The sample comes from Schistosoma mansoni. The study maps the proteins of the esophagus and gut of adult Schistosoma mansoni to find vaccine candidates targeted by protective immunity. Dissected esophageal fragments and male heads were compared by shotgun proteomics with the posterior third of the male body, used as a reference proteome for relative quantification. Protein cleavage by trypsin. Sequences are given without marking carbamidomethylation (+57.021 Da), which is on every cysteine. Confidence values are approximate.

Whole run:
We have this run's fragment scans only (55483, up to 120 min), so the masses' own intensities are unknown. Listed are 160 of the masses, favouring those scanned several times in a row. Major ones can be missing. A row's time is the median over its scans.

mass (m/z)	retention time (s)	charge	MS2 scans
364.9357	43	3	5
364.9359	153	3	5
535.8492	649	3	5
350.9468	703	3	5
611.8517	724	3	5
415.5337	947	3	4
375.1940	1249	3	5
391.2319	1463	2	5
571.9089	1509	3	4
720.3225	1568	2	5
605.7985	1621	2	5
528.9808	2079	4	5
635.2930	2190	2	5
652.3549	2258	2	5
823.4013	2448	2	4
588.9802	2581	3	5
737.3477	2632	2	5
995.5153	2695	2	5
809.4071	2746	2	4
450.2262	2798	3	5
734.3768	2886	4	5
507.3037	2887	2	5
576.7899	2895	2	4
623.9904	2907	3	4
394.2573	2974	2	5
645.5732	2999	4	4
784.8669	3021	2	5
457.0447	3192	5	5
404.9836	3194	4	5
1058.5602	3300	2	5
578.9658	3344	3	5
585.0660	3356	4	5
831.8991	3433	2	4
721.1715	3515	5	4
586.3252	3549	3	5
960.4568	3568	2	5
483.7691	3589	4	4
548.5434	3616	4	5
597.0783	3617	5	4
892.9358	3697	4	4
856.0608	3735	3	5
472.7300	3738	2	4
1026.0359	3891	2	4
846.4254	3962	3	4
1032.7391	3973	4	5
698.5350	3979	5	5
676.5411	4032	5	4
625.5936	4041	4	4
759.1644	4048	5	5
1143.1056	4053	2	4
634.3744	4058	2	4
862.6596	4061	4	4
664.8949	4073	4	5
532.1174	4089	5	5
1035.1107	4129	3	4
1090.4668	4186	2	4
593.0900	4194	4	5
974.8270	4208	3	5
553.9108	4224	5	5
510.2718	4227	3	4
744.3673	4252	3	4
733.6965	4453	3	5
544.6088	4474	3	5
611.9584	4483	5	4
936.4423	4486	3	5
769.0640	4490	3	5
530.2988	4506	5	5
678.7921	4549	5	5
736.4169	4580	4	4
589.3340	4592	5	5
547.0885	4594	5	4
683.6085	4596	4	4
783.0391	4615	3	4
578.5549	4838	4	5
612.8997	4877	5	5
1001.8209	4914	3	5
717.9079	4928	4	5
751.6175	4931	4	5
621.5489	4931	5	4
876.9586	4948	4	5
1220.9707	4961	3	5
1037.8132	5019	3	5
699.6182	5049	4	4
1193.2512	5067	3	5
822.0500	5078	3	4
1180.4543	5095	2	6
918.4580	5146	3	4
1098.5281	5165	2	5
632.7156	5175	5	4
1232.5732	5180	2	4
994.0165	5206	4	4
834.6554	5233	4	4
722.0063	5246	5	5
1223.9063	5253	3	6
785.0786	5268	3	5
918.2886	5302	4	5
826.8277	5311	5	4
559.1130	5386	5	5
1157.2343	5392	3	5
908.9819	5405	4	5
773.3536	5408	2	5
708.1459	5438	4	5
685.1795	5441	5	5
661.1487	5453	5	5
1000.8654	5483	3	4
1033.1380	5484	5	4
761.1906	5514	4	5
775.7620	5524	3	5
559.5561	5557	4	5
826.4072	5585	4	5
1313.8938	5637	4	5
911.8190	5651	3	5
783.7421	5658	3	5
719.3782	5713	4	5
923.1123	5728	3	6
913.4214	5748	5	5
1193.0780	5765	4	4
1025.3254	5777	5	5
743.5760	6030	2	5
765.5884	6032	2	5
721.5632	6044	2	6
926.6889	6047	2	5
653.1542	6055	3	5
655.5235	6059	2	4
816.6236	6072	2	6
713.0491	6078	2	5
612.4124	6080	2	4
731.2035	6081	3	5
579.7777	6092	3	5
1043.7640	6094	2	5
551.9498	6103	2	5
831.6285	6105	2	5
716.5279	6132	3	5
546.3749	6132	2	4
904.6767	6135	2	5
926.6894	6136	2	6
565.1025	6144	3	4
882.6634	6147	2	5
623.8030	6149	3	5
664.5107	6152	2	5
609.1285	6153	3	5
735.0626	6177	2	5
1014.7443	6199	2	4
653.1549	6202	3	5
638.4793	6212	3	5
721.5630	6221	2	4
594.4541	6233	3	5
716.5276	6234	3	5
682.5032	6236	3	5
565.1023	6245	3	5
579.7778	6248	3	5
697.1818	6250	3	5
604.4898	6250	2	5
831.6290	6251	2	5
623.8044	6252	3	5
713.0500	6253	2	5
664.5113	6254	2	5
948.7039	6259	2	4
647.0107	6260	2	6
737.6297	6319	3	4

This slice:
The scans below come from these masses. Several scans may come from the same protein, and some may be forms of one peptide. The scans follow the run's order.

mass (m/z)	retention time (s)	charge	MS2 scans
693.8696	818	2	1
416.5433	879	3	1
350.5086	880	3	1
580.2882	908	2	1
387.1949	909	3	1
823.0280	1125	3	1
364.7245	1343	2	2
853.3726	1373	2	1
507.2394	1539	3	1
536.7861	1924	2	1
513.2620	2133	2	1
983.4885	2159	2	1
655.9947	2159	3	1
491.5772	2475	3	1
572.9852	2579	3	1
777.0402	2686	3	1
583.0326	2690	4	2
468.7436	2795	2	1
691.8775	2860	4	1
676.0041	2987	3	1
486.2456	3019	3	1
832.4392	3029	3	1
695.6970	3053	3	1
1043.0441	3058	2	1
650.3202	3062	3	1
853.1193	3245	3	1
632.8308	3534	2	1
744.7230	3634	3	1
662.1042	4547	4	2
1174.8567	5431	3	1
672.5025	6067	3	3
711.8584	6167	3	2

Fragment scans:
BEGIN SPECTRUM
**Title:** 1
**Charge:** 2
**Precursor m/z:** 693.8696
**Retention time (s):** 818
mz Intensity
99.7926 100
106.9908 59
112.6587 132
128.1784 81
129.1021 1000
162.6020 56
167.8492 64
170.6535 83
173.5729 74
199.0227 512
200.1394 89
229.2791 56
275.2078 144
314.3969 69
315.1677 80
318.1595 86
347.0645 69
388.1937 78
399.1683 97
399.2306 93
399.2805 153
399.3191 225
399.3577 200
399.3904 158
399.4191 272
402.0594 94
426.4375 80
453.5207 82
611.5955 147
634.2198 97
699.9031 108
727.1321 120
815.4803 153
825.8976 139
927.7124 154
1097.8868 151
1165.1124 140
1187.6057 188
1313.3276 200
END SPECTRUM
Assigned peaks: 275.2078 y2; 815.4803 y8; 1187.6057 y11; 200.1394 b2; 315.1677 b3; 129.1021 y1-H2O; 399.1683 b8-NH3++
Peptide candidates: {"AKDEQGANNAIKK": 0.80}
Protein: Spectrin beta chain (A0A3Q0KNV9), if the peptide is right

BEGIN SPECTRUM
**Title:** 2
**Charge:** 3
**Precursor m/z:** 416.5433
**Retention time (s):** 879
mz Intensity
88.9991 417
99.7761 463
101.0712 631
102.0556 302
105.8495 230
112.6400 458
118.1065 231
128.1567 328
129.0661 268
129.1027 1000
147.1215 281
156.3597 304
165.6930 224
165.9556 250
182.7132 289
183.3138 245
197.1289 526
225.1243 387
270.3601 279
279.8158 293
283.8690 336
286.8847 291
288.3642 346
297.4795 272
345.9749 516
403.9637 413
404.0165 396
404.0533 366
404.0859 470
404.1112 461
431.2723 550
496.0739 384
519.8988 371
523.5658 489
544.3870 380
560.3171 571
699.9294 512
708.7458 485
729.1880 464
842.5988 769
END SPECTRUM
Assigned peaks: 431.2723 y3; 560.3171 y4; 129.1027 y1-H2O; 225.1243 b2-NH3; 101.0712 a1; 102.0556 imm(E)
Peptide candidates: {"QLQCSAEQRK": 0.60}
Protein: Spectrin beta chain (A0A3Q0KNV9), if the peptide is right

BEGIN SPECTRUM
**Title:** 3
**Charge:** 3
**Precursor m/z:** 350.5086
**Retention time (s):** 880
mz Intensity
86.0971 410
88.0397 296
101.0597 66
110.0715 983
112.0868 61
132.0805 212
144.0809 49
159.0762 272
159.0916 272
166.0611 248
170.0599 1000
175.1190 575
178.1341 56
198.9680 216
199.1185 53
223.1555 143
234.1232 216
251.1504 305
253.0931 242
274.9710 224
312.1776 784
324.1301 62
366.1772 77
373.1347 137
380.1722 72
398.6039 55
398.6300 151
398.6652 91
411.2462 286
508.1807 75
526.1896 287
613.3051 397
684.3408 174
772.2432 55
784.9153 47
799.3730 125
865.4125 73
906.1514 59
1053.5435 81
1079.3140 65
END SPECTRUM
Assigned peaks: 175.1190 y1; 312.1776 y2; 411.2462 y3; 613.3051 y5; 684.3408 y6; 799.3730 y7; 251.1504 b2; 366.1772 b3; 223.1555 a2; 159.0762 int(AS); 253.0931 int(HD); 324.1301 int(HDA); 86.0971 imm(L/I); 88.0397 imm(D); 110.0715 imm(H); 112.0868 imm(R-NH3)
Peptide candidates: {"LHDASDVHR": 0.99}
Protein: Spectrin beta chain (A0A3Q0KNV9)

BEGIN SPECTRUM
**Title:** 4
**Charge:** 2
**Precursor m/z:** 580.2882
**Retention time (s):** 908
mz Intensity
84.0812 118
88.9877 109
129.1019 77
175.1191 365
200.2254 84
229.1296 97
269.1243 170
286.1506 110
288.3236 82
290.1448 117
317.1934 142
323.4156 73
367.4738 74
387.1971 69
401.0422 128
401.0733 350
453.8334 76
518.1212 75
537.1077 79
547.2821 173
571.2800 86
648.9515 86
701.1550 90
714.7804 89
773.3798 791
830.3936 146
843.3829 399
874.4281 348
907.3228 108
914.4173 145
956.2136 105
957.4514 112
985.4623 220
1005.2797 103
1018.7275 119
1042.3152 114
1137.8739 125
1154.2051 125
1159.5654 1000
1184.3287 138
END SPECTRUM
Assigned peaks: 175.1191 y1; 317.1934 y3; 547.2821 y5; 773.3798 y7; 874.4281 y8; 286.1506 b2; 387.1971 b3; 843.3829 b7; 914.4173 b8; 985.4623 b9; 229.1296 y2-NH3; 269.1243 b2-NH3; 571.2800 precursor-H2O++; 1159.5654 precursor
Peptide candidates: {"ERTPETEAAR": 0.99}
Protein: Spectrin beta chain (A0A3Q0KNV9)

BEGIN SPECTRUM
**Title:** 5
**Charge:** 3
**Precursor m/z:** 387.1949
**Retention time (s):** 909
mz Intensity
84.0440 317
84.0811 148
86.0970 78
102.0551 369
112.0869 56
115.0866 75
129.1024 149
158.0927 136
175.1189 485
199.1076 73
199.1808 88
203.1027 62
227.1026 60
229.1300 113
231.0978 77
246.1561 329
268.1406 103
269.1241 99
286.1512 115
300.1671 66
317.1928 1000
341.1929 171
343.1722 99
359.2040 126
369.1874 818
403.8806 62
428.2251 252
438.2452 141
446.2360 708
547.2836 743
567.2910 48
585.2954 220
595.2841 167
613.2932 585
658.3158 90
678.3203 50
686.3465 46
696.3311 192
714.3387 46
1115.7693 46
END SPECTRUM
Same neutral mass as scan 4, in a different charge state and at about the same time. Shared peaks include scan 4's b2, y1, y3 and y5.
Assigned peaks: 175.1189 y1; 246.1561 y2; 317.1928 y3; 446.2360 y4; 547.2836 y5; 286.1512 b2; 613.2932 b5; 714.3387 b6; 158.0927 y1-NH3; 229.1300 y2-NH3; 300.1671 y3-NH3; 428.2251 y4-H2O; 658.3158 y6-H2O; 268.1406 b2-H2O; 269.1241 b2-NH3; 369.1874 b3-H2O; 595.2841 b5-H2O; 696.3311 b6-H2O; 102.0551 a1; 359.2040 a3; 585.2954 a5; 686.3465 a6; 199.1076 int(TP); 203.1027 int(ET-CO); 227.1026 int(PE); 231.0978 int(ET); 84.0440 imm(E-H2O); 112.0869 imm(R-NH3)
Peptide candidates: {"ERTPETEAAR": 0.99}
Protein: Spectrin beta chain (A0A3Q0KNV9)

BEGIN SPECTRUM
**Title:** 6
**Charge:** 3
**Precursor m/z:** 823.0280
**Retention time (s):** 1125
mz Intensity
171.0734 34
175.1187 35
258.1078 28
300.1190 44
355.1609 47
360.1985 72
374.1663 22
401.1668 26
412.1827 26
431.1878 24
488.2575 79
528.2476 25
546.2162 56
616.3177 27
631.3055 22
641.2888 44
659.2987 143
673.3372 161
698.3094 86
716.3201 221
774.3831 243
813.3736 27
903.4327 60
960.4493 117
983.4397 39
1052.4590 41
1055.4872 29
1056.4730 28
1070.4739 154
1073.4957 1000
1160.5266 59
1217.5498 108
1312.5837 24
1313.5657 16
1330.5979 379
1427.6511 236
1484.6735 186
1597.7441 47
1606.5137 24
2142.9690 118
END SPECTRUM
Assigned peaks: 175.1187 y1; 983.4397 b9; 716.3201 b12++
Peptide candidates: {"SITVHDENSFDWNCQEATASR": 0.40, "IDEEEMNCCFRLRTSMYGR": 0.15}
Protein: Transcription initiation factor TFIID subunit 1 (A0A5K4FC91), if the peptide is right

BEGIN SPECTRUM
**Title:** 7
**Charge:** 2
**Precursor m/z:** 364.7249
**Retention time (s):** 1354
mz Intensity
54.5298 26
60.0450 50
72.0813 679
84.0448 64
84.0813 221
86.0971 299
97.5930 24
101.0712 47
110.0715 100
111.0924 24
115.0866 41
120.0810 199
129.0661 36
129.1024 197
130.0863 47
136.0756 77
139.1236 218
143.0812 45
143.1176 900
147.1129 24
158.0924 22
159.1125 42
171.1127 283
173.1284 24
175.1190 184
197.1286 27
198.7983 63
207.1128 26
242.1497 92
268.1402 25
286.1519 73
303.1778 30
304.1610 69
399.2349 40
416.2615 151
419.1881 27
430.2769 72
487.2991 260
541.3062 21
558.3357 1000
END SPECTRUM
Assigned peaks: 175.1190 y1; 303.1778 y2; 416.2615 y3; 487.2991 y4; 558.3357 y5; 171.1127 b2; 242.1497 b3; 158.0924 y1-NH3; 286.1519 y2-NH3; 399.2349 y3-NH3; 541.3062 y5-NH3; 143.1176 a2; 115.0866 int(AA-CO); 143.0812 int(AA); 72.0813 imm(V); 84.0448 imm(Q-NH3); 86.0971 imm(L/I); 101.0712 imm(Q)
Peptide candidates: {"AVAALQR": 0.99}
Protein: Spectrin beta chain (A0A3Q0KNV9)

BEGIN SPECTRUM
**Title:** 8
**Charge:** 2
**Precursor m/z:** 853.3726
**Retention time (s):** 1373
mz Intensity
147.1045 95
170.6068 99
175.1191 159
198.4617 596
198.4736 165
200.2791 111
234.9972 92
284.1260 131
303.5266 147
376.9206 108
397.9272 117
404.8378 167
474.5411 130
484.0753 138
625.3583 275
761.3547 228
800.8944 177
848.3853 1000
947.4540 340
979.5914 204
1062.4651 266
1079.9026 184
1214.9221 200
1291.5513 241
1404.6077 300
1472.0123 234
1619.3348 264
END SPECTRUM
Assigned peaks: 175.1191 y1; 761.3547 y6; 848.3853 y7; 947.4540 y8; 1404.6077 y14; 284.1260 b3-H2O
Peptide candidates: {"DSVGGGGNDVSNETNQR": 0.90}
Protein: MYND-type domain-containing protein (A0A5K4F238)

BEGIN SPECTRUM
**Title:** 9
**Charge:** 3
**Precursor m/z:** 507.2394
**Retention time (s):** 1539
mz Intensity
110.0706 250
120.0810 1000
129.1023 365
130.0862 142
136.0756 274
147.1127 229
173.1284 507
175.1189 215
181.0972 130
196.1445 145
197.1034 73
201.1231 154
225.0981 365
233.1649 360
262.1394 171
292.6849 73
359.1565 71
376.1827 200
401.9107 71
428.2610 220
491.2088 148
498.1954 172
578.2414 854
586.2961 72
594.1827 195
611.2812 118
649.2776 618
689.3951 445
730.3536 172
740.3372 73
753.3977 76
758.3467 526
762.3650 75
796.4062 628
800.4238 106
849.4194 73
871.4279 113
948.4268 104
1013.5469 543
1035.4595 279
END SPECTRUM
Assigned peaks: 147.1127 y1; 262.1394 y2; 376.1827 y3; 491.2088 y4; 578.2414 y5; 649.2776 y6; 762.3650 y7; 948.4268 y9; 1035.4595 y10; 758.3467 b7; 871.4279 b8; 129.1023 y1-H2O; 130.0862 y1-NH3; 359.1565 y3-NH3; 740.3372 b7-H2O; 233.1649 a2; 730.3536 a7; 173.1284 int(IS-CO); 197.1034 int(SH-CO); 201.1231 int(IS); 225.0981 int(SH); 110.0706 imm(H); 120.0810 imm(F)
Peptide candidates: {"FISHSGELASDNDK": 0.99}
Protein: CSN8_PSD8_EIF3K domain-containing protein (G4VAX2)

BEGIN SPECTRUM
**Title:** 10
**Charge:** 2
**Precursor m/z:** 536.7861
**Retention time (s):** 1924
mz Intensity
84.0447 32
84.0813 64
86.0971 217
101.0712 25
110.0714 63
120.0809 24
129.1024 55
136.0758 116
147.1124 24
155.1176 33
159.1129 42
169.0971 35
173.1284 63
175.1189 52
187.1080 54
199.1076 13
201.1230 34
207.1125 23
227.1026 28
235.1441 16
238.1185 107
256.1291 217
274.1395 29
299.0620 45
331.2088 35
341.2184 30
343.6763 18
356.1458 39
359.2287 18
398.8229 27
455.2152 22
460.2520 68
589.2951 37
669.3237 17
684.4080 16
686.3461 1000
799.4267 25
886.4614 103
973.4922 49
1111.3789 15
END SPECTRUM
Assigned peaks: 175.1189 y1; 331.2088 y3; 460.2520 y4; 589.2951 y5; 686.3461 y6; 343.6763 y6++; 799.4267 y7; 886.4614 y8; 973.4922 y9; 187.1080 b2; 274.1395 b3; 669.3237 y6-NH3; 169.0971 b2-H2O; 256.1291 b3-H2O; 159.1129 a2; 173.1284 int(SI-CO); 199.1076 int(PE-CO); 201.1230 int(SI); 227.1026 int(PE); 356.1458 int(PEE); 455.2152 int(PEEV); 84.0447 imm(E-H2O); 86.0971 imm(L/I)
Peptide candidates: {"VSSIPEEVGR": 0.99}
Protein: Spectrin beta chain (A0A3Q0KNV9)

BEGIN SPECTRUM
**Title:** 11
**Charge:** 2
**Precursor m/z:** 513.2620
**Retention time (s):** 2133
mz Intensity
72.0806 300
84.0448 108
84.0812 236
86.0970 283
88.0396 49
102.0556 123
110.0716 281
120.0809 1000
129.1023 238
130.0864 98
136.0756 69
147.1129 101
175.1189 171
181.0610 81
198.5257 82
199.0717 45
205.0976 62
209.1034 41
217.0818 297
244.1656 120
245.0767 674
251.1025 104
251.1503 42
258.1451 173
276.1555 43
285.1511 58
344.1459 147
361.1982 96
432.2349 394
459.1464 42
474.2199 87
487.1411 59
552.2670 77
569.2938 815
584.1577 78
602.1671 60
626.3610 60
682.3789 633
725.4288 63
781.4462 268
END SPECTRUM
Assigned peaks: 175.1189 y1; 361.1982 y2; 432.2349 y3; 569.2938 y4; 285.1511 y4++; 682.3789 y5; 781.4462 y6; 245.0767 b2; 344.1459 b3; 552.2670 y4-NH3; 88.0396 a1; 217.0818 a2; 209.1034 int(HA); 251.1503 int(IH); 72.0806 imm(V); 84.0448 imm(E-H2O); 86.0970 imm(L/I); 102.0556 imm(E); 110.0716 imm(H)
Peptide candidates: {"DEVIHAWR": 0.99}
Protein: Spectrin beta chain (A0A3Q0KNV9)

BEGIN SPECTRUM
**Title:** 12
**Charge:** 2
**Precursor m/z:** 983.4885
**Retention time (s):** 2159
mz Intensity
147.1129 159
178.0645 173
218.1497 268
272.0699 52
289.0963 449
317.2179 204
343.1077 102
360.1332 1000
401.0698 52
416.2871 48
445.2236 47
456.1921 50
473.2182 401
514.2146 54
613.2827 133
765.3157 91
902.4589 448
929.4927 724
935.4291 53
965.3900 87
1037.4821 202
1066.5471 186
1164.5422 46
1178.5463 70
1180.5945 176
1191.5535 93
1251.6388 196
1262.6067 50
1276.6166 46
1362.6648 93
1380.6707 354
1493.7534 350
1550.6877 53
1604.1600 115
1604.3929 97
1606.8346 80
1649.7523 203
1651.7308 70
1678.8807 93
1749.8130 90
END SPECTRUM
Assigned peaks: 147.1129 y1; 218.1497 y2; 317.2179 y3; 416.2871 y4; 929.4927 y9; 1066.5471 y10; 1180.5945 y11; 1251.6388 y12; 1380.6707 y13; 1493.7534 y14; 1606.8346 y15; 289.0963 b2; 360.1332 b3; 473.2182 b4; 1037.4821 b9; 1550.6877 b14; 1649.7523 b15; 1362.6648 y13-H2O; 272.0699 b2-NH3; 343.1077 b3-NH3; 456.1921 b4-NH3; 445.2236 a4; 514.2146 int(PESEA); 613.2827 int(PESEAV)
Peptide candidates: {"CQALLEANHPESEAVVAK": 0.99}
Protein: Spectrin beta chain (A0A3Q0KNV9)

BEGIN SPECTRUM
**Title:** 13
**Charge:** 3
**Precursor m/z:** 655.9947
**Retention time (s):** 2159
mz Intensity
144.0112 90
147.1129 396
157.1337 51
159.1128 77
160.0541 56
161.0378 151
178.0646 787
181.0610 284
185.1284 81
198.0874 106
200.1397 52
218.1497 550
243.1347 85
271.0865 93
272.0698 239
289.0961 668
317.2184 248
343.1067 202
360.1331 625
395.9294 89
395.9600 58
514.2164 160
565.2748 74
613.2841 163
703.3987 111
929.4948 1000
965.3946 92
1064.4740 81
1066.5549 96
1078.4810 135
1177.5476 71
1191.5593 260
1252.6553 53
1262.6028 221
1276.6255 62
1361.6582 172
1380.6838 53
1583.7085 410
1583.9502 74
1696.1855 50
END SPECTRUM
Same neutral mass as scan 12, in a different charge state and at about the same time. Recurring here: that scan's b2, b3, y1, y2, y3, y9, y10 and y13.
Assigned peaks: 147.1129 y1; 218.1497 y2; 317.2184 y3; 159.1128 y3++; 703.3987 y7; 929.4948 y9; 1066.5549 y10; 1380.6838 y13; 289.0961 b2; 360.1331 b3; 200.1397 y2-H2O; 271.0865 b2-H2O; 272.0698 b2-NH3; 343.1067 b3-NH3; 157.1337 int(AL-CO); 185.1284 int(AL); 243.1347 int(LE); 514.2164 int(PESEA); 613.2841 int(PESEAV)
Peptide candidates: {"CQALLEANHPESEAVVAK": 0.99}
Protein: Spectrin beta chain (A0A3Q0KNV9)

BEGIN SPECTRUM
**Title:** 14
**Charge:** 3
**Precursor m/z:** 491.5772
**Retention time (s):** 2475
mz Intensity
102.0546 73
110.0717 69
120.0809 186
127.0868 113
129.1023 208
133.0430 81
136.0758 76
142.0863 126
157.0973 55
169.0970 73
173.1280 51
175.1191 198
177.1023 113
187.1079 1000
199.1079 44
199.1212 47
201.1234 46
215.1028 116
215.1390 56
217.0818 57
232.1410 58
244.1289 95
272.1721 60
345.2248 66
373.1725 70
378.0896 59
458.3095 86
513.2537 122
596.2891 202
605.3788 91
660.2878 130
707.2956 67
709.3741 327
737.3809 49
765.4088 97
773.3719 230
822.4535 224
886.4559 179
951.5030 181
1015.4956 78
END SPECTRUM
Assigned peaks: 175.1191 y1; 513.2537 y4; 660.2878 y5; 773.3719 y6; 886.4559 y7; 1015.4956 y8; 215.1028 b2; 596.2891 y5-CH4SO; 709.3741 y6-CH4SO; 822.4535 y7-CH4SO; 951.5030 y8-CH4SO; 187.1079 a2; 129.1023 int(GV-CO); 157.0973 int(GV); 244.1289 int(VSG); 373.1725 int(SGVE); 102.0546 imm(E); 110.0717 imm(H)
Peptide candidates: {"DVSGVELLM[+15.9949]NSHR": 0.99}
Protein: Spectrin beta chain (A0A3Q0KNV9)

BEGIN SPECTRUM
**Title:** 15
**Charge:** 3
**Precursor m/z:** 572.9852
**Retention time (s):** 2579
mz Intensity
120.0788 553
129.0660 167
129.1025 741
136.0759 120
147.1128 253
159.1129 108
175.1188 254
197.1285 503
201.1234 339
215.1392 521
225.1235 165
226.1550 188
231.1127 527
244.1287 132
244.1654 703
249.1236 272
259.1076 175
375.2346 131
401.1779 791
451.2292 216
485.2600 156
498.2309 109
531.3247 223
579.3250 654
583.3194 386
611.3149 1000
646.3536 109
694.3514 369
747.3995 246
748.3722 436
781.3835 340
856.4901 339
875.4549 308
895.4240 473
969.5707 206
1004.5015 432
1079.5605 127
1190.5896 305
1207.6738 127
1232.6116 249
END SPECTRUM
Assigned peaks: 147.1128 y1; 244.1654 y2; 856.4901 y8; 969.5707 y9; 401.1779 b3; 498.2309 b4; 611.3149 b5; 748.3722 b6; 1190.5896 b10; 129.1025 y1-H2O; 226.1550 y2-H2O; 583.3194 a5
Peptide candidates: {"REDPIHLSNQIGLPK": 0.99}
Protein: TIR domain-containing protein (A0A5K4F3K7)
Looks chimeric with: EIEIDIEQTDKVER, charge 3, m/z 572.96; its peaks: 175.1188 y1; 485.2600 b4; 531.3247 y4; 646.3536 y5; 747.3995 y6; 875.4549 y7; 1004.5015 y8; 1232.6116 y10

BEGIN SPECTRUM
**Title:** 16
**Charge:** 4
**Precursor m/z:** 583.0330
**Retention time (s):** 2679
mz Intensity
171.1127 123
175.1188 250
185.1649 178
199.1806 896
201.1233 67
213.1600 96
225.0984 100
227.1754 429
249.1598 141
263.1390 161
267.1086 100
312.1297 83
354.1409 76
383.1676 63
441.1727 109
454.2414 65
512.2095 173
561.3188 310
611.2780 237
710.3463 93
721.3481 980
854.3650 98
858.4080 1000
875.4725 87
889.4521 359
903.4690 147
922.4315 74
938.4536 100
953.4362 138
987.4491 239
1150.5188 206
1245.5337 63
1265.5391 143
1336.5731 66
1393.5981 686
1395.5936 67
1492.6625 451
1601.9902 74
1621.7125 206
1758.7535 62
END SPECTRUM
Assigned peaks: 175.1188 y1; 561.3188 y4; 721.3481 y5; 858.4080 y6; 987.4491 y7; 1150.5188 y8; 1265.5391 y9; 1336.5731 y10; 1393.5981 y11; 1492.6625 y12; 1621.7125 y13; 1758.7535 y14; 227.1754 b2; 199.1806 a2; 171.1127 int(VA); 185.1649 int(LV-CO); 213.1600 int(LV); 225.0984 int(SH); 267.1086 int(HE); 312.1297 int(SSH); 354.1409 int(SHE); 383.1676 int(ASSH); 441.1727 int(SSHE)
Peptide candidates: {"ILVASSHEVGADYEHCCLLR": 0.99}
Protein: Spectrin beta chain (A0A3Q0KNV9)

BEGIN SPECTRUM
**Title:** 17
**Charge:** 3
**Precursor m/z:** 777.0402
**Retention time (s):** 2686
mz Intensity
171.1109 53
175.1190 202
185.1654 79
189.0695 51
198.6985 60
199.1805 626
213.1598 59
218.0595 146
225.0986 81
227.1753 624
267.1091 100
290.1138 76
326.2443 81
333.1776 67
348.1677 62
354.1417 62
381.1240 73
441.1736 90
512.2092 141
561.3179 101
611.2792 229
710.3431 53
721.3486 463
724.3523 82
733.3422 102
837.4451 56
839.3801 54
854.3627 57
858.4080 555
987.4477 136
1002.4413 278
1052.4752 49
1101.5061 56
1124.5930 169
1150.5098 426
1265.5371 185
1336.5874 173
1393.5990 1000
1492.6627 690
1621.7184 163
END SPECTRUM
Same neutral mass as scan 16, in a different charge state and at about the same time. The peaks in common include scan 16's y6, y7, y8, y9, y10, y11, y12 and y13.
Assigned peaks: 175.1190 y1; 561.3179 y4; 721.3486 y5; 858.4080 y6; 987.4477 y7; 1150.5098 y8; 1265.5371 y9; 1336.5874 y10; 1393.5990 y11; 1492.6627 y12; 1621.7184 y13; 1002.4413 y17++; 227.1753 b2; 326.2443 b3; 837.4451 b8; 199.1805 a2; 171.1109 int(VA); 185.1654 int(LV-CO); 213.1598 int(LV); 225.0986 int(SH); 267.1091 int(HE); 354.1417 int(SHE); 441.1736 int(SSHE)
Peptide candidates: {"ILVASSHEVGADYEHCCLLR": 0.99}
Protein: Spectrin beta chain (A0A3Q0KNV9)

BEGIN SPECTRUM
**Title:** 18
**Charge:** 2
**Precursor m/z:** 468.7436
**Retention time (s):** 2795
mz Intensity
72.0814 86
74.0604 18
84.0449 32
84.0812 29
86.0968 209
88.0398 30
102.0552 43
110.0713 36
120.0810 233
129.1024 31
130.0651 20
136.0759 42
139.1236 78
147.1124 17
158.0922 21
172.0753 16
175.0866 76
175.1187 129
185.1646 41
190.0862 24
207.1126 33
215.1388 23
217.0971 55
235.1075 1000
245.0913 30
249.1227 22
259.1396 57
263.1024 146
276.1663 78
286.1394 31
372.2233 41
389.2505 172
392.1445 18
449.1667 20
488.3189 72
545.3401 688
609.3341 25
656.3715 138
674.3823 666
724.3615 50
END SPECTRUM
Assigned peaks: 175.1187 y1; 276.1663 y2; 389.2505 y3; 488.3189 y4; 545.3401 y5; 674.3823 y6; 263.1024 b2; 392.1445 b3; 449.1667 b4; 158.0922 y1-NH3; 259.1396 y2-NH3; 372.2233 y3-NH3; 656.3715 y6-H2O; 245.0913 b2-H2O; 88.0398 a1; 235.1075 a2; 215.1388 int(LT); 286.1394 int(EGV); 72.0814 imm(V); 74.0604 imm(T); 84.0449 imm(E-H2O); 86.0968 imm(L/I); 102.0552 imm(E); 120.0810 imm(F)
Peptide candidates: {"DFEGVLTR": 0.99}
Protein: Spectrin beta chain (A0A3Q0KNV9)

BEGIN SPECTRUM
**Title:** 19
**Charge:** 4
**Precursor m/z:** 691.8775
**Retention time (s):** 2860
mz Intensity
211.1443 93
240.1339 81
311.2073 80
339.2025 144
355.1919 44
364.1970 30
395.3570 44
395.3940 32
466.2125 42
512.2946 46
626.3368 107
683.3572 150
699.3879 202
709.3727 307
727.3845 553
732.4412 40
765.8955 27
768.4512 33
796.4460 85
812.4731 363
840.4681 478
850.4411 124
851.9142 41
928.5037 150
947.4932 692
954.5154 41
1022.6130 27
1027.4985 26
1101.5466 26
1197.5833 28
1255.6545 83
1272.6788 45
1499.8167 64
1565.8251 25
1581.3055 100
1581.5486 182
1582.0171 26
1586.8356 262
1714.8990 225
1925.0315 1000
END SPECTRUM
Assigned peaks: 928.5037 y8; 1272.6788 y11; 1499.8167 y13; 1586.8356 y14; 1714.8990 y15; 1925.0315 y17; 512.2946 b4; 626.3368 b5; 727.3845 b6; 364.1970 b6++; 840.4681 b7; 1255.6545 y11-NH3; 954.5154 y17-NH3++; 709.3727 b6-H2O; 355.1919 b6-H2O++; 699.3879 a6; 812.4731 a7; 211.1443 int(IP); 339.2025 int(PIQ)
Peptide candidates: {"IRNQNTIPIQSNITSRPLATNAWR": 0.90}
Protein: TIR domain-containing protein (A0A5K4F3K7)

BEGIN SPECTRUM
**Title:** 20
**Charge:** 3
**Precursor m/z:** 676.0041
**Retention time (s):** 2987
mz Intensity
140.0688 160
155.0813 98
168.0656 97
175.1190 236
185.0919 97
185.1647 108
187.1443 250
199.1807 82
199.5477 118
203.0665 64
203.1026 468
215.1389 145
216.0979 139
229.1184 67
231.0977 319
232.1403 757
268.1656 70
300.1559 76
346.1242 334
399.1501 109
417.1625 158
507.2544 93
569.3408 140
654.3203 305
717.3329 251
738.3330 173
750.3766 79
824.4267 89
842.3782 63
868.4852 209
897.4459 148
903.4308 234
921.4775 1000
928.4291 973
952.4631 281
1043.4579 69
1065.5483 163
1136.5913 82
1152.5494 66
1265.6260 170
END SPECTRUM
Assigned peaks: 175.1190 y1; 232.1403 y2; 717.3329 y6; 928.4291 y8; 1043.4579 y9; 231.0977 b2; 346.1242 b3; 417.1625 b4; 399.1501 b4-H2O; 203.1026 a2; 229.1184 int(ID); 300.1559 int(DAL)
Peptide candidates: {"TEDALLAIRDPNPCIDGR": 0.90}
Protein: Rrm-containing protein seb-4, putative (A0A3Q0KUK0)
Looks chimeric with: SDIDPGIFSTSGR, charge 2, m/z 676.33; its peaks: 203.0665 b2; 507.2544 y5; 654.3203 y6; 824.4267 y8; 921.4775 y9

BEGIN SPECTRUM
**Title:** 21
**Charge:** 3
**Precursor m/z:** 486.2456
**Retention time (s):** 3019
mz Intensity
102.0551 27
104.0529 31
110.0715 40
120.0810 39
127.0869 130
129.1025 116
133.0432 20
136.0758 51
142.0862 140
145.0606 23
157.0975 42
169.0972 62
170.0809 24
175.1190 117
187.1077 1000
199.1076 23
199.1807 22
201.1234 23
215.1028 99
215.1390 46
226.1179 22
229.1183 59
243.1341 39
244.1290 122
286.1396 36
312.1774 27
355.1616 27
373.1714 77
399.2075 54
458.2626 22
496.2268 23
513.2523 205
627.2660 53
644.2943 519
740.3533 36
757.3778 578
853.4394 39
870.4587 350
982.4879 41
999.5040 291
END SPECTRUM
Relative to scan 14, the neutral mass is about 15.99 Da lighter. The peaks in common include scan 14's b2, y1 and y4. Moved by the same mass: scan 14's y5 to 644.2943, y6 to 757.3778, y7 to 870.4587, y8 to 999.5040.
Assigned peaks: 175.1190 y1; 312.1774 y2; 399.2075 y3; 513.2523 y4; 644.2943 y5; 757.3778 y6; 870.4587 y7; 999.5040 y8; 215.1028 b2; 496.2268 y4-NH3; 627.2660 y5-NH3; 740.3533 y6-NH3; 853.4394 y7-NH3; 187.1077 a2; 129.1025 int(GV-CO); 145.0606 int(SG); 157.0975 int(GV); 201.1234 int(VE-CO); 215.1390 int(EL-CO); 226.1179 int(VSG-H2O); 229.1183 int(VE); 243.1341 int(EL); 244.1290 int(VSG); 286.1396 int(GVE); 373.1714 int(SGVE); 102.0551 imm(E); 104.0529 imm(M); 110.0715 imm(H)
Peptide candidates: {"DVSGVELLMNSHR": 0.99}
Protein: Spectrin beta chain (A0A3Q0KNV9)

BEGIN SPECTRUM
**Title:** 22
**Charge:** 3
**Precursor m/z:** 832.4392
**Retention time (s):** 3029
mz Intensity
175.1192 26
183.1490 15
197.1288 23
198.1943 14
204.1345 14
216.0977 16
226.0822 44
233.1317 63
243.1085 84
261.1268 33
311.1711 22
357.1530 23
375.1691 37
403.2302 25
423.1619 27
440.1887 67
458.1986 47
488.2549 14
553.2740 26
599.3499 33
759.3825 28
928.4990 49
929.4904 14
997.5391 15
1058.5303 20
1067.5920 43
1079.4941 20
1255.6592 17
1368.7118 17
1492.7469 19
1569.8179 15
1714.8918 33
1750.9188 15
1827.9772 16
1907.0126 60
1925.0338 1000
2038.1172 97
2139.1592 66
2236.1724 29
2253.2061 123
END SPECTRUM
Relative to scan 19, the neutral mass is about 269.19 Da lighter. The peaks in common include that scan's y8, y15 and y17. Shifted by that mass: that scan's b4 to 243.1085 (b2 here), b5 to 357.1530 (b3 here), b6 to 458.1986 (b4 here).
Assigned peaks: 175.1192 y1; 928.4990 y8; 1714.8918 y15; 1827.9772 y16; 1925.0338 y17; 2038.1172 y18; 2139.1592 y19; 2253.2061 y20; 243.1085 b2; 357.1530 b3; 458.1986 b4; 1255.6592 y11-NH3; 1569.8179 y14-NH3; 1907.0126 y17-H2O; 2236.1724 y20-NH3; 226.0822 b2-NH3; 440.1887 b4-H2O; 553.2740 b5-H2O; 216.0977 int(NT)
Peptide candidates: {"NQNTIPIQSNITSRPLATNAWR": 0.90}
Protein: TIR domain-containing protein (A0A5K4F3K7)

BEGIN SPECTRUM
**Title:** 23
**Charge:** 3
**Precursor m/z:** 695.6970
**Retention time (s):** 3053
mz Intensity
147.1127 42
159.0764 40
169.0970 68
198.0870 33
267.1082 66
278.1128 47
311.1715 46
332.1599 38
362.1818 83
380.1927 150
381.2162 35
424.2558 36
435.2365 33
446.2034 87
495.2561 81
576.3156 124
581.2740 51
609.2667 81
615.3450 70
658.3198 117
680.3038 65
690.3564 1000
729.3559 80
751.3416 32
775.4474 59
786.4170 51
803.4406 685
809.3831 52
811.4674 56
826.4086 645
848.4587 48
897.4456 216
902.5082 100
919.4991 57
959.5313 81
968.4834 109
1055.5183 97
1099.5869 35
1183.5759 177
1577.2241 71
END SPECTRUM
Assigned peaks: 147.1127 y1; 381.2162 y3; 495.2561 y4; 658.3198 y5; 729.3559 y6; 826.4086 y7; 897.4456 y8; 968.4834 y9; 1055.5183 y10; 1183.5759 y12; 267.1082 b2; 380.1927 b3; 576.3156 b5; 690.3564 b6; 803.4406 b7; 902.5082 b8; 959.5313 b9; 809.3831 y7-NH3; 362.1818 b3-H2O; 786.4170 b7-NH3; 1099.5869 b11-H2O; 775.4474 a7; 159.0764 int(AS); 169.0970 int(AP); 278.1128 int(YN); 311.1715 int(PVN); 332.1599 int(PAY); 424.2558 int(LPVN); 446.2034 int(PAYN); 609.2667 int(PAYNY); 680.3038 int(PAYNYA)
Peptide candidates: {"HELPVNLVGASAAPAYNYAK": 0.99}
Protein: Spectrin beta chain (A0A3Q0KNV9)

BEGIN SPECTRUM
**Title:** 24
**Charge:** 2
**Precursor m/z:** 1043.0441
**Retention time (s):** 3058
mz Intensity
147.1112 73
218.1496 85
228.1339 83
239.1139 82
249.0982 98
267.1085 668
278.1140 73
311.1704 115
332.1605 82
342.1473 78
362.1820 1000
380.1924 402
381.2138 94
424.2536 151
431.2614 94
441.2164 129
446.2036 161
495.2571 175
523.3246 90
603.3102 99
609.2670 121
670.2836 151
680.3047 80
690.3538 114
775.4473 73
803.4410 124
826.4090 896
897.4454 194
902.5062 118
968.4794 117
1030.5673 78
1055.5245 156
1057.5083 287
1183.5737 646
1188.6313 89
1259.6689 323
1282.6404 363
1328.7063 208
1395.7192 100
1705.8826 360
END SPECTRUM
The same neutral mass as scan 23, in a different charge state and at about the same time. The peaks in common include scan 23's y1, y3, y4, y7, y8, y9, y10 and y12.
Assigned peaks: 147.1112 y1; 218.1496 y2; 381.2138 y3; 495.2571 y4; 826.4090 y7; 897.4454 y8; 968.4794 y9; 1055.5245 y10; 1183.5737 y12; 1282.6404 y13; 1395.7192 y14; 1705.8826 y17; 267.1085 b2; 380.1924 b3; 690.3538 b6; 803.4410 b7; 902.5062 b8; 1030.5673 b10; 1188.6313 b12; 1259.6689 b13; 249.0982 b2-H2O; 362.1820 b3-H2O; 239.1139 a2; 775.4473 a7; 228.1339 int(NL); 278.1140 int(YN); 311.1704 int(PVN); 332.1605 int(PAY); 424.2536 int(LPVN); 446.2036 int(PAYN); 523.3246 int(PVNLV); 609.2670 int(PAYNY); 680.3047 int(PAYNYA)
Peptide candidates: {"HELPVNLVGASAAPAYNYAK": 0.99}
Protein: Spectrin beta chain (A0A3Q0KNV9)

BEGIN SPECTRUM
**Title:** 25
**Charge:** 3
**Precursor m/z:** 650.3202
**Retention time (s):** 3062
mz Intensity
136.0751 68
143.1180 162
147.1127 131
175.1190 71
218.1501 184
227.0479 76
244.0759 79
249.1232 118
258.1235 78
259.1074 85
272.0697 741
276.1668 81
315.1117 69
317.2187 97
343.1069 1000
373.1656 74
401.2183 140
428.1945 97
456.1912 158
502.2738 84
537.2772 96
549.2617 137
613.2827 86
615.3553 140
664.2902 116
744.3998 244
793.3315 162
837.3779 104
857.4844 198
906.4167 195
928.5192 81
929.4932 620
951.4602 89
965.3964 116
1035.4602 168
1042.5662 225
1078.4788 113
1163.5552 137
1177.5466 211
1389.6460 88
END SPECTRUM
Assigned peaks: 147.1127 y1; 218.1501 y2; 317.2187 y3; 929.4932 y9; 272.0697 b2; 343.1069 b3; 456.1912 b4; 244.0759 a2; 315.1117 a3; 428.1945 a4; 613.2827 int(PESEAV)
Peptide candidates: {"CQ[-17.0265]ALLEANHPESEAVVAK": 0.40}
Protein: Spectrin beta chain (A0A3Q0KNV9), if the peptide is right

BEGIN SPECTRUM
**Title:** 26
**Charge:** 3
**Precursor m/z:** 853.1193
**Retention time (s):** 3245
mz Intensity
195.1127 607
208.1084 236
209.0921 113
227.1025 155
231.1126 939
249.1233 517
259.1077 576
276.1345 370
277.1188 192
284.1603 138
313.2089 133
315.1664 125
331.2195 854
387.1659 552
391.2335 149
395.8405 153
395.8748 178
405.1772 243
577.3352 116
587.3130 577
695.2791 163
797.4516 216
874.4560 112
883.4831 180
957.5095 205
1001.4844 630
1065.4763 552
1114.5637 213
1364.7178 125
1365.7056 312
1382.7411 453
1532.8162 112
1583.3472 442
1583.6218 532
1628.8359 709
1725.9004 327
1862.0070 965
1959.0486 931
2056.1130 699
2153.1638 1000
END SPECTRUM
Assigned peaks: 331.2195 y2; 957.5095 y8; 1382.7411 y12; 1862.0070 y17; 1959.0486 y18; 2056.1130 y19; 2153.1638 y20; 277.1188 b2; 405.1772 b3; 313.2089 y2-H2O; 1364.7178 y12-H2O; 1365.7056 y12-NH3; 259.1077 b2-H2O; 387.1659 b3-H2O; 249.1233 a2; 195.1127 int(PP); 276.1345 int(FQ); 284.1603 int(PVS); 391.2335 int(PPPV); 577.3352 int(PPPVSV)
Peptide candidates: {"EFQPPPPPVSVPVQTPVSEVDRR": 0.90}
Protein: Spectrin beta chain (A0A3Q0KNV9)

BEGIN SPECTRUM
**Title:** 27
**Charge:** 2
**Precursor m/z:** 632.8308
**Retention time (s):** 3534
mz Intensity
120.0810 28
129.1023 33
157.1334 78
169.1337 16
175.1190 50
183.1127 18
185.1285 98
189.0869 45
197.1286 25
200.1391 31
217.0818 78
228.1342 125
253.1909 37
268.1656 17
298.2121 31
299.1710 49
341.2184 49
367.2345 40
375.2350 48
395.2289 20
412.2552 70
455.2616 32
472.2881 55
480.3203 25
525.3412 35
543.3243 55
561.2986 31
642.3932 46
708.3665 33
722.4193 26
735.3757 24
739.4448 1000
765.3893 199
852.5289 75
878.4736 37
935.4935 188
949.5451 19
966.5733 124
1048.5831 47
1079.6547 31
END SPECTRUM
Assigned peaks: 175.1190 y1; 375.2350 y3; 561.2986 y5; 708.3665 y6; 765.3893 y7; 878.4736 y8; 935.4935 y9; 1048.5831 y10; 217.0818 b2; 189.0869 a2; 228.1342 int(GLG); 341.2184 int(LGLG); 120.0810 imm(F)
Peptide candidates: {"SELGLGFADSLR": 0.99}
Protein: TIR domain-containing protein (A0A5K4F3K7)
Looks chimeric with: ALLNLPVAPVTR, charge 2, m/z 632.39; its peaks: 185.1285 b2; 298.2121 b3; 412.2552 b4; 472.2881 y4; 525.3412 b5; 543.3243 y5; 642.3932 y6; 739.4448 y7; 852.5289 y8; 966.5733 y9; 1079.6547 y10

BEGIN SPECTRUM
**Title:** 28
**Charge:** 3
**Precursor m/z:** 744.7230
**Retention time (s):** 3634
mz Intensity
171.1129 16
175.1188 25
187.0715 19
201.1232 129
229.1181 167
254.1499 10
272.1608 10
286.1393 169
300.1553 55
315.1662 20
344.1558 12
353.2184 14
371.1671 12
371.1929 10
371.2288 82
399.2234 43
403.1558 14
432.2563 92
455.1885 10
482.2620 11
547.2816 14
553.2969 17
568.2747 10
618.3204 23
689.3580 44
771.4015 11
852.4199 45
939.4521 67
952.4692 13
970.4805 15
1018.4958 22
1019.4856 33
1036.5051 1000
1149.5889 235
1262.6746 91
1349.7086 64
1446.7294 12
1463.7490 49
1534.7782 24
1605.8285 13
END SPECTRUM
Assigned peaks: 175.1188 y1; 432.2563 y3; 547.2816 y4; 618.3204 y5; 689.3580 y6; 852.4199 y7; 939.4521 y8; 1036.5051 y9; 1149.5889 y10; 1262.6746 y11; 1349.7086 y12; 1463.7490 y13; 1534.7782 y14; 1605.8285 y15; 229.1181 b2; 286.1393 b3; 399.2234 b4; 970.4805 b10; 1018.4958 y9-H2O; 1019.4856 y9-NH3; 1446.7294 y13-NH3; 952.4692 b10-H2O; 201.1232 a2; 371.2288 a4; 171.1129 int(GI); 187.0715 int(EG); 300.1553 int(EGI); 315.1662 int(NSL); 344.1558 int(AANS); 371.1929 int(VEAA)
Peptide candidates: {"VEGIVEAANSLLPSYAADKER": 0.99}
Protein: Spectrin beta chain (A0A3Q0KNV9)

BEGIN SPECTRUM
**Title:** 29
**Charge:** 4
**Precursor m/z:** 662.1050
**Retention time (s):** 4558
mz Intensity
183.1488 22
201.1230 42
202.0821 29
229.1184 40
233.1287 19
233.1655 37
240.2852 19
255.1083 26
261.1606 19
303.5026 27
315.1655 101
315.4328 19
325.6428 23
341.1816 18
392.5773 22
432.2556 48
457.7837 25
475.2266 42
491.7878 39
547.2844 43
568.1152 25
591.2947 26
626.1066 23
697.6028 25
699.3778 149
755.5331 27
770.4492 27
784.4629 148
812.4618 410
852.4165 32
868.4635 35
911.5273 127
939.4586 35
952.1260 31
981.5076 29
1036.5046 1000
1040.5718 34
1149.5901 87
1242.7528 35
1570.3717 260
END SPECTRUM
Compared with scan 28, this peptide measures about 413.24 Da heavier. The peaks in common include that scan's y3, y4, y7, y8, y9 and y10. Moved by the same mass: scan 28's b3 to 699.3778 (b7 here), b4 to 812.4618 (b8 here).
Assigned peaks: 432.2556 y3; 547.2844 y4; 852.4165 y7; 939.4586 y8; 1036.5046 y9; 1149.5901 y10; 699.3778 b7; 812.4618 b8; 911.5273 b9; 1040.5718 b10; 784.4629 a8; 201.1230 int(SL); 202.0821 int(NS); 229.1184 int(VE); 315.1655 int(NSL)
Peptide candidates: {"LGSRVEGIVEAANSLLPSYAADKER": 0.90}
Protein: Spectrin beta chain (A0A3Q0KNV9)

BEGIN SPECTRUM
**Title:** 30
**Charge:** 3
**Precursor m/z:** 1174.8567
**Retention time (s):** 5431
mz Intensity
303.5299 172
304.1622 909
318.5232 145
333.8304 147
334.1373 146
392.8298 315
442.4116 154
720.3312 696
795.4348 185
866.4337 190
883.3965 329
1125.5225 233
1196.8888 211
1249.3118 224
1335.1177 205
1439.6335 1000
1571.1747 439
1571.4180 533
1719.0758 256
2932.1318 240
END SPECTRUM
Assigned peaks: 304.1622 y2; 720.3312 y6; 883.3965 y7; 1125.5225 y9; 1439.6335 y12; 334.1373 int(FDA)
Peptide candidates: {"NEVAQQYLFDASEAEAWMGEQELYLMGDER": 0.60}
Protein: Spectrin beta chain (A0A3Q0KNV9), if the peptide is right

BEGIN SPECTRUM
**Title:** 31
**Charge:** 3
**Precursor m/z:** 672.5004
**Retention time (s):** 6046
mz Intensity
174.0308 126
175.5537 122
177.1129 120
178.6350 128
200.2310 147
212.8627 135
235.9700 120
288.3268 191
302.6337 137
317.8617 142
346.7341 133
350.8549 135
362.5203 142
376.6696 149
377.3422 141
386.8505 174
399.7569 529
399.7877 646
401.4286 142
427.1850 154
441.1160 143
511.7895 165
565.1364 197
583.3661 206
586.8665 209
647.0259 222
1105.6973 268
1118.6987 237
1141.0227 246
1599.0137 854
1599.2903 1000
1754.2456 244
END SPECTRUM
Assigned peaks: none
Peptide candidates: none found

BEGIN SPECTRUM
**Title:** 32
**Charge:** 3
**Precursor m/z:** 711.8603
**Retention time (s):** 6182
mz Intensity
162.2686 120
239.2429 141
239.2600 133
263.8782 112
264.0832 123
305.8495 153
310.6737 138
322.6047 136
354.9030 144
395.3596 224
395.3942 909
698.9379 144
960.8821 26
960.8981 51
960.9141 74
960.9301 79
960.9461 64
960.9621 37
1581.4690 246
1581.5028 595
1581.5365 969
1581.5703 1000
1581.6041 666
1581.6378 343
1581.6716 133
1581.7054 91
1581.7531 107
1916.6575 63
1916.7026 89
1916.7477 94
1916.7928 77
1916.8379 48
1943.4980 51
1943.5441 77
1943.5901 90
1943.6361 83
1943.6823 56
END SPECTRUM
Assigned peaks: none
Peptide candidates: unknown

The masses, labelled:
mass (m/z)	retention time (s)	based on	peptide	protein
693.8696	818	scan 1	AKDEQGANNAIKK (uncertain)	Spectrin beta chain (A0A3Q0KNV9), if the peptide is right
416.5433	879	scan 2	QLQCSAEQRK (uncertain)	Spectrin beta chain (A0A3Q0KNV9), if the peptide is right
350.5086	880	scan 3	LHDASDVHR	Spectrin beta chain (A0A3Q0KNV9)
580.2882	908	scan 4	ERTPETEAAR	Spectrin beta chain (A0A3Q0KNV9)
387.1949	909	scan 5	ERTPETEAAR	Spectrin beta chain (A0A3Q0KNV9)
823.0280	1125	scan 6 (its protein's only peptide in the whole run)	SITVHDENSFDWNCQEATASR (only a guess)	Transcription initiation factor TFIID subunit 1 (A0A5K4FC91), if the peptide is right (rests on one peptide)
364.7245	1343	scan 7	AVAALQR	Spectrin beta chain (A0A3Q0KNV9)
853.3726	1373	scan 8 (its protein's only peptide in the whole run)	DSVGGGGNDVSNETNQR	MYND-type domain-containing protein (A0A5K4F238) (rests on one peptide)
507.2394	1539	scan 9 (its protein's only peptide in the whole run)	FISHSGELASDNDK	CSN8_PSD8_EIF3K domain-containing protein (G4VAX2) (rests on one peptide)
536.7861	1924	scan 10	VSSIPEEVGR	Spectrin beta chain (A0A3Q0KNV9)
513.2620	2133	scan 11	DEVIHAWR	Spectrin beta chain (A0A3Q0KNV9)
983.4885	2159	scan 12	CQALLEANHPESEAVVAK	Spectrin beta chain (A0A3Q0KNV9)
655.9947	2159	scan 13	CQALLEANHPESEAVVAK	Spectrin beta chain (A0A3Q0KNV9)
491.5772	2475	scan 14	DVSGVELLM[+15.9949]NSHR	Spectrin beta chain (A0A3Q0KNV9)
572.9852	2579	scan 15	REDPIHLSNQIGLPK	TIR domain-containing protein (A0A5K4F3K7)
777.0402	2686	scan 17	ILVASSHEVGADYEHCCLLR	Spectrin beta chain (A0A3Q0KNV9)
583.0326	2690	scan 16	ILVASSHEVGADYEHCCLLR	Spectrin beta chain (A0A3Q0KNV9)
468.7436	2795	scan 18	DFEGVLTR	Spectrin beta chain (A0A3Q0KNV9)
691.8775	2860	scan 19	IRNQNTIPIQSNITSRPLATNAWR	TIR domain-containing protein (A0A5K4F3K7)
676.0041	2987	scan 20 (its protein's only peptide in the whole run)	TEDALLAIRDPNPCIDGR	Rrm-containing protein seb-4, putative (A0A3Q0KUK0) (rests on one peptide)
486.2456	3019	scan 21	DVSGVELLMNSHR	Spectrin beta chain (A0A3Q0KNV9)
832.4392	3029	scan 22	NQNTIPIQSNITSRPLATNAWR	TIR domain-containing protein (A0A5K4F3K7)
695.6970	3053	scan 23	HELPVNLVGASAAPAYNYAK	Spectrin beta chain (A0A3Q0KNV9)
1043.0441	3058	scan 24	HELPVNLVGASAAPAYNYAK	Spectrin beta chain (A0A3Q0KNV9)
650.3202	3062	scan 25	CQ[-17.0265]ALLEANHPESEAVVAK (only a guess)	Spectrin beta chain (A0A3Q0KNV9), if the peptide is right
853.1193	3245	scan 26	EFQPPPPPVSVPVQTPVSEVDRR	Spectrin beta chain (A0A3Q0KNV9)
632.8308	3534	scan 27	SELGLGFADSLR	TIR domain-containing protein (A0A5K4F3K7)
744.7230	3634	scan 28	VEGIVEAANSLLPSYAADKER	Spectrin beta chain (A0A3Q0KNV9)
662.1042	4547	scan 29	LGSRVEGIVEAANSLLPSYAADKER	Spectrin beta chain (A0A3Q0KNV9)
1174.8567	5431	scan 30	NEVAQQYLFDASEAEAWMGEQELYLMGDER (uncertain)	Spectrin beta chain (A0A3Q0KNV9), if the peptide is right
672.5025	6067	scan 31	no label	-
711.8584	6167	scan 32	no label	-

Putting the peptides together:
- Scans 3, 4, 5, 7, 10, 11, 12, 13, 14, 16, 17, 18, 21, 23, 24, 26, 28 and 29: 13 peptides of Spectrin beta chain (A0A3Q0KNV9). These scans cover residues 1665-1682, 1728-1747, 1835-1844, 1848-1854, 1866-1890, 1897-1904, 1917-1925, 1952-1964, 2098-2107, 2121-2143, 2179-2186 and 2235-2254 of its 2340 residues. Scans 1, 2, 25 and 30 may belong here too.
- Scans 15, 19, 22 and 27: 4 peptides of TIR domain-containing protein (A0A5K4F3K7). These scans cover residues 270-308 and 368-379 of its 420 residues.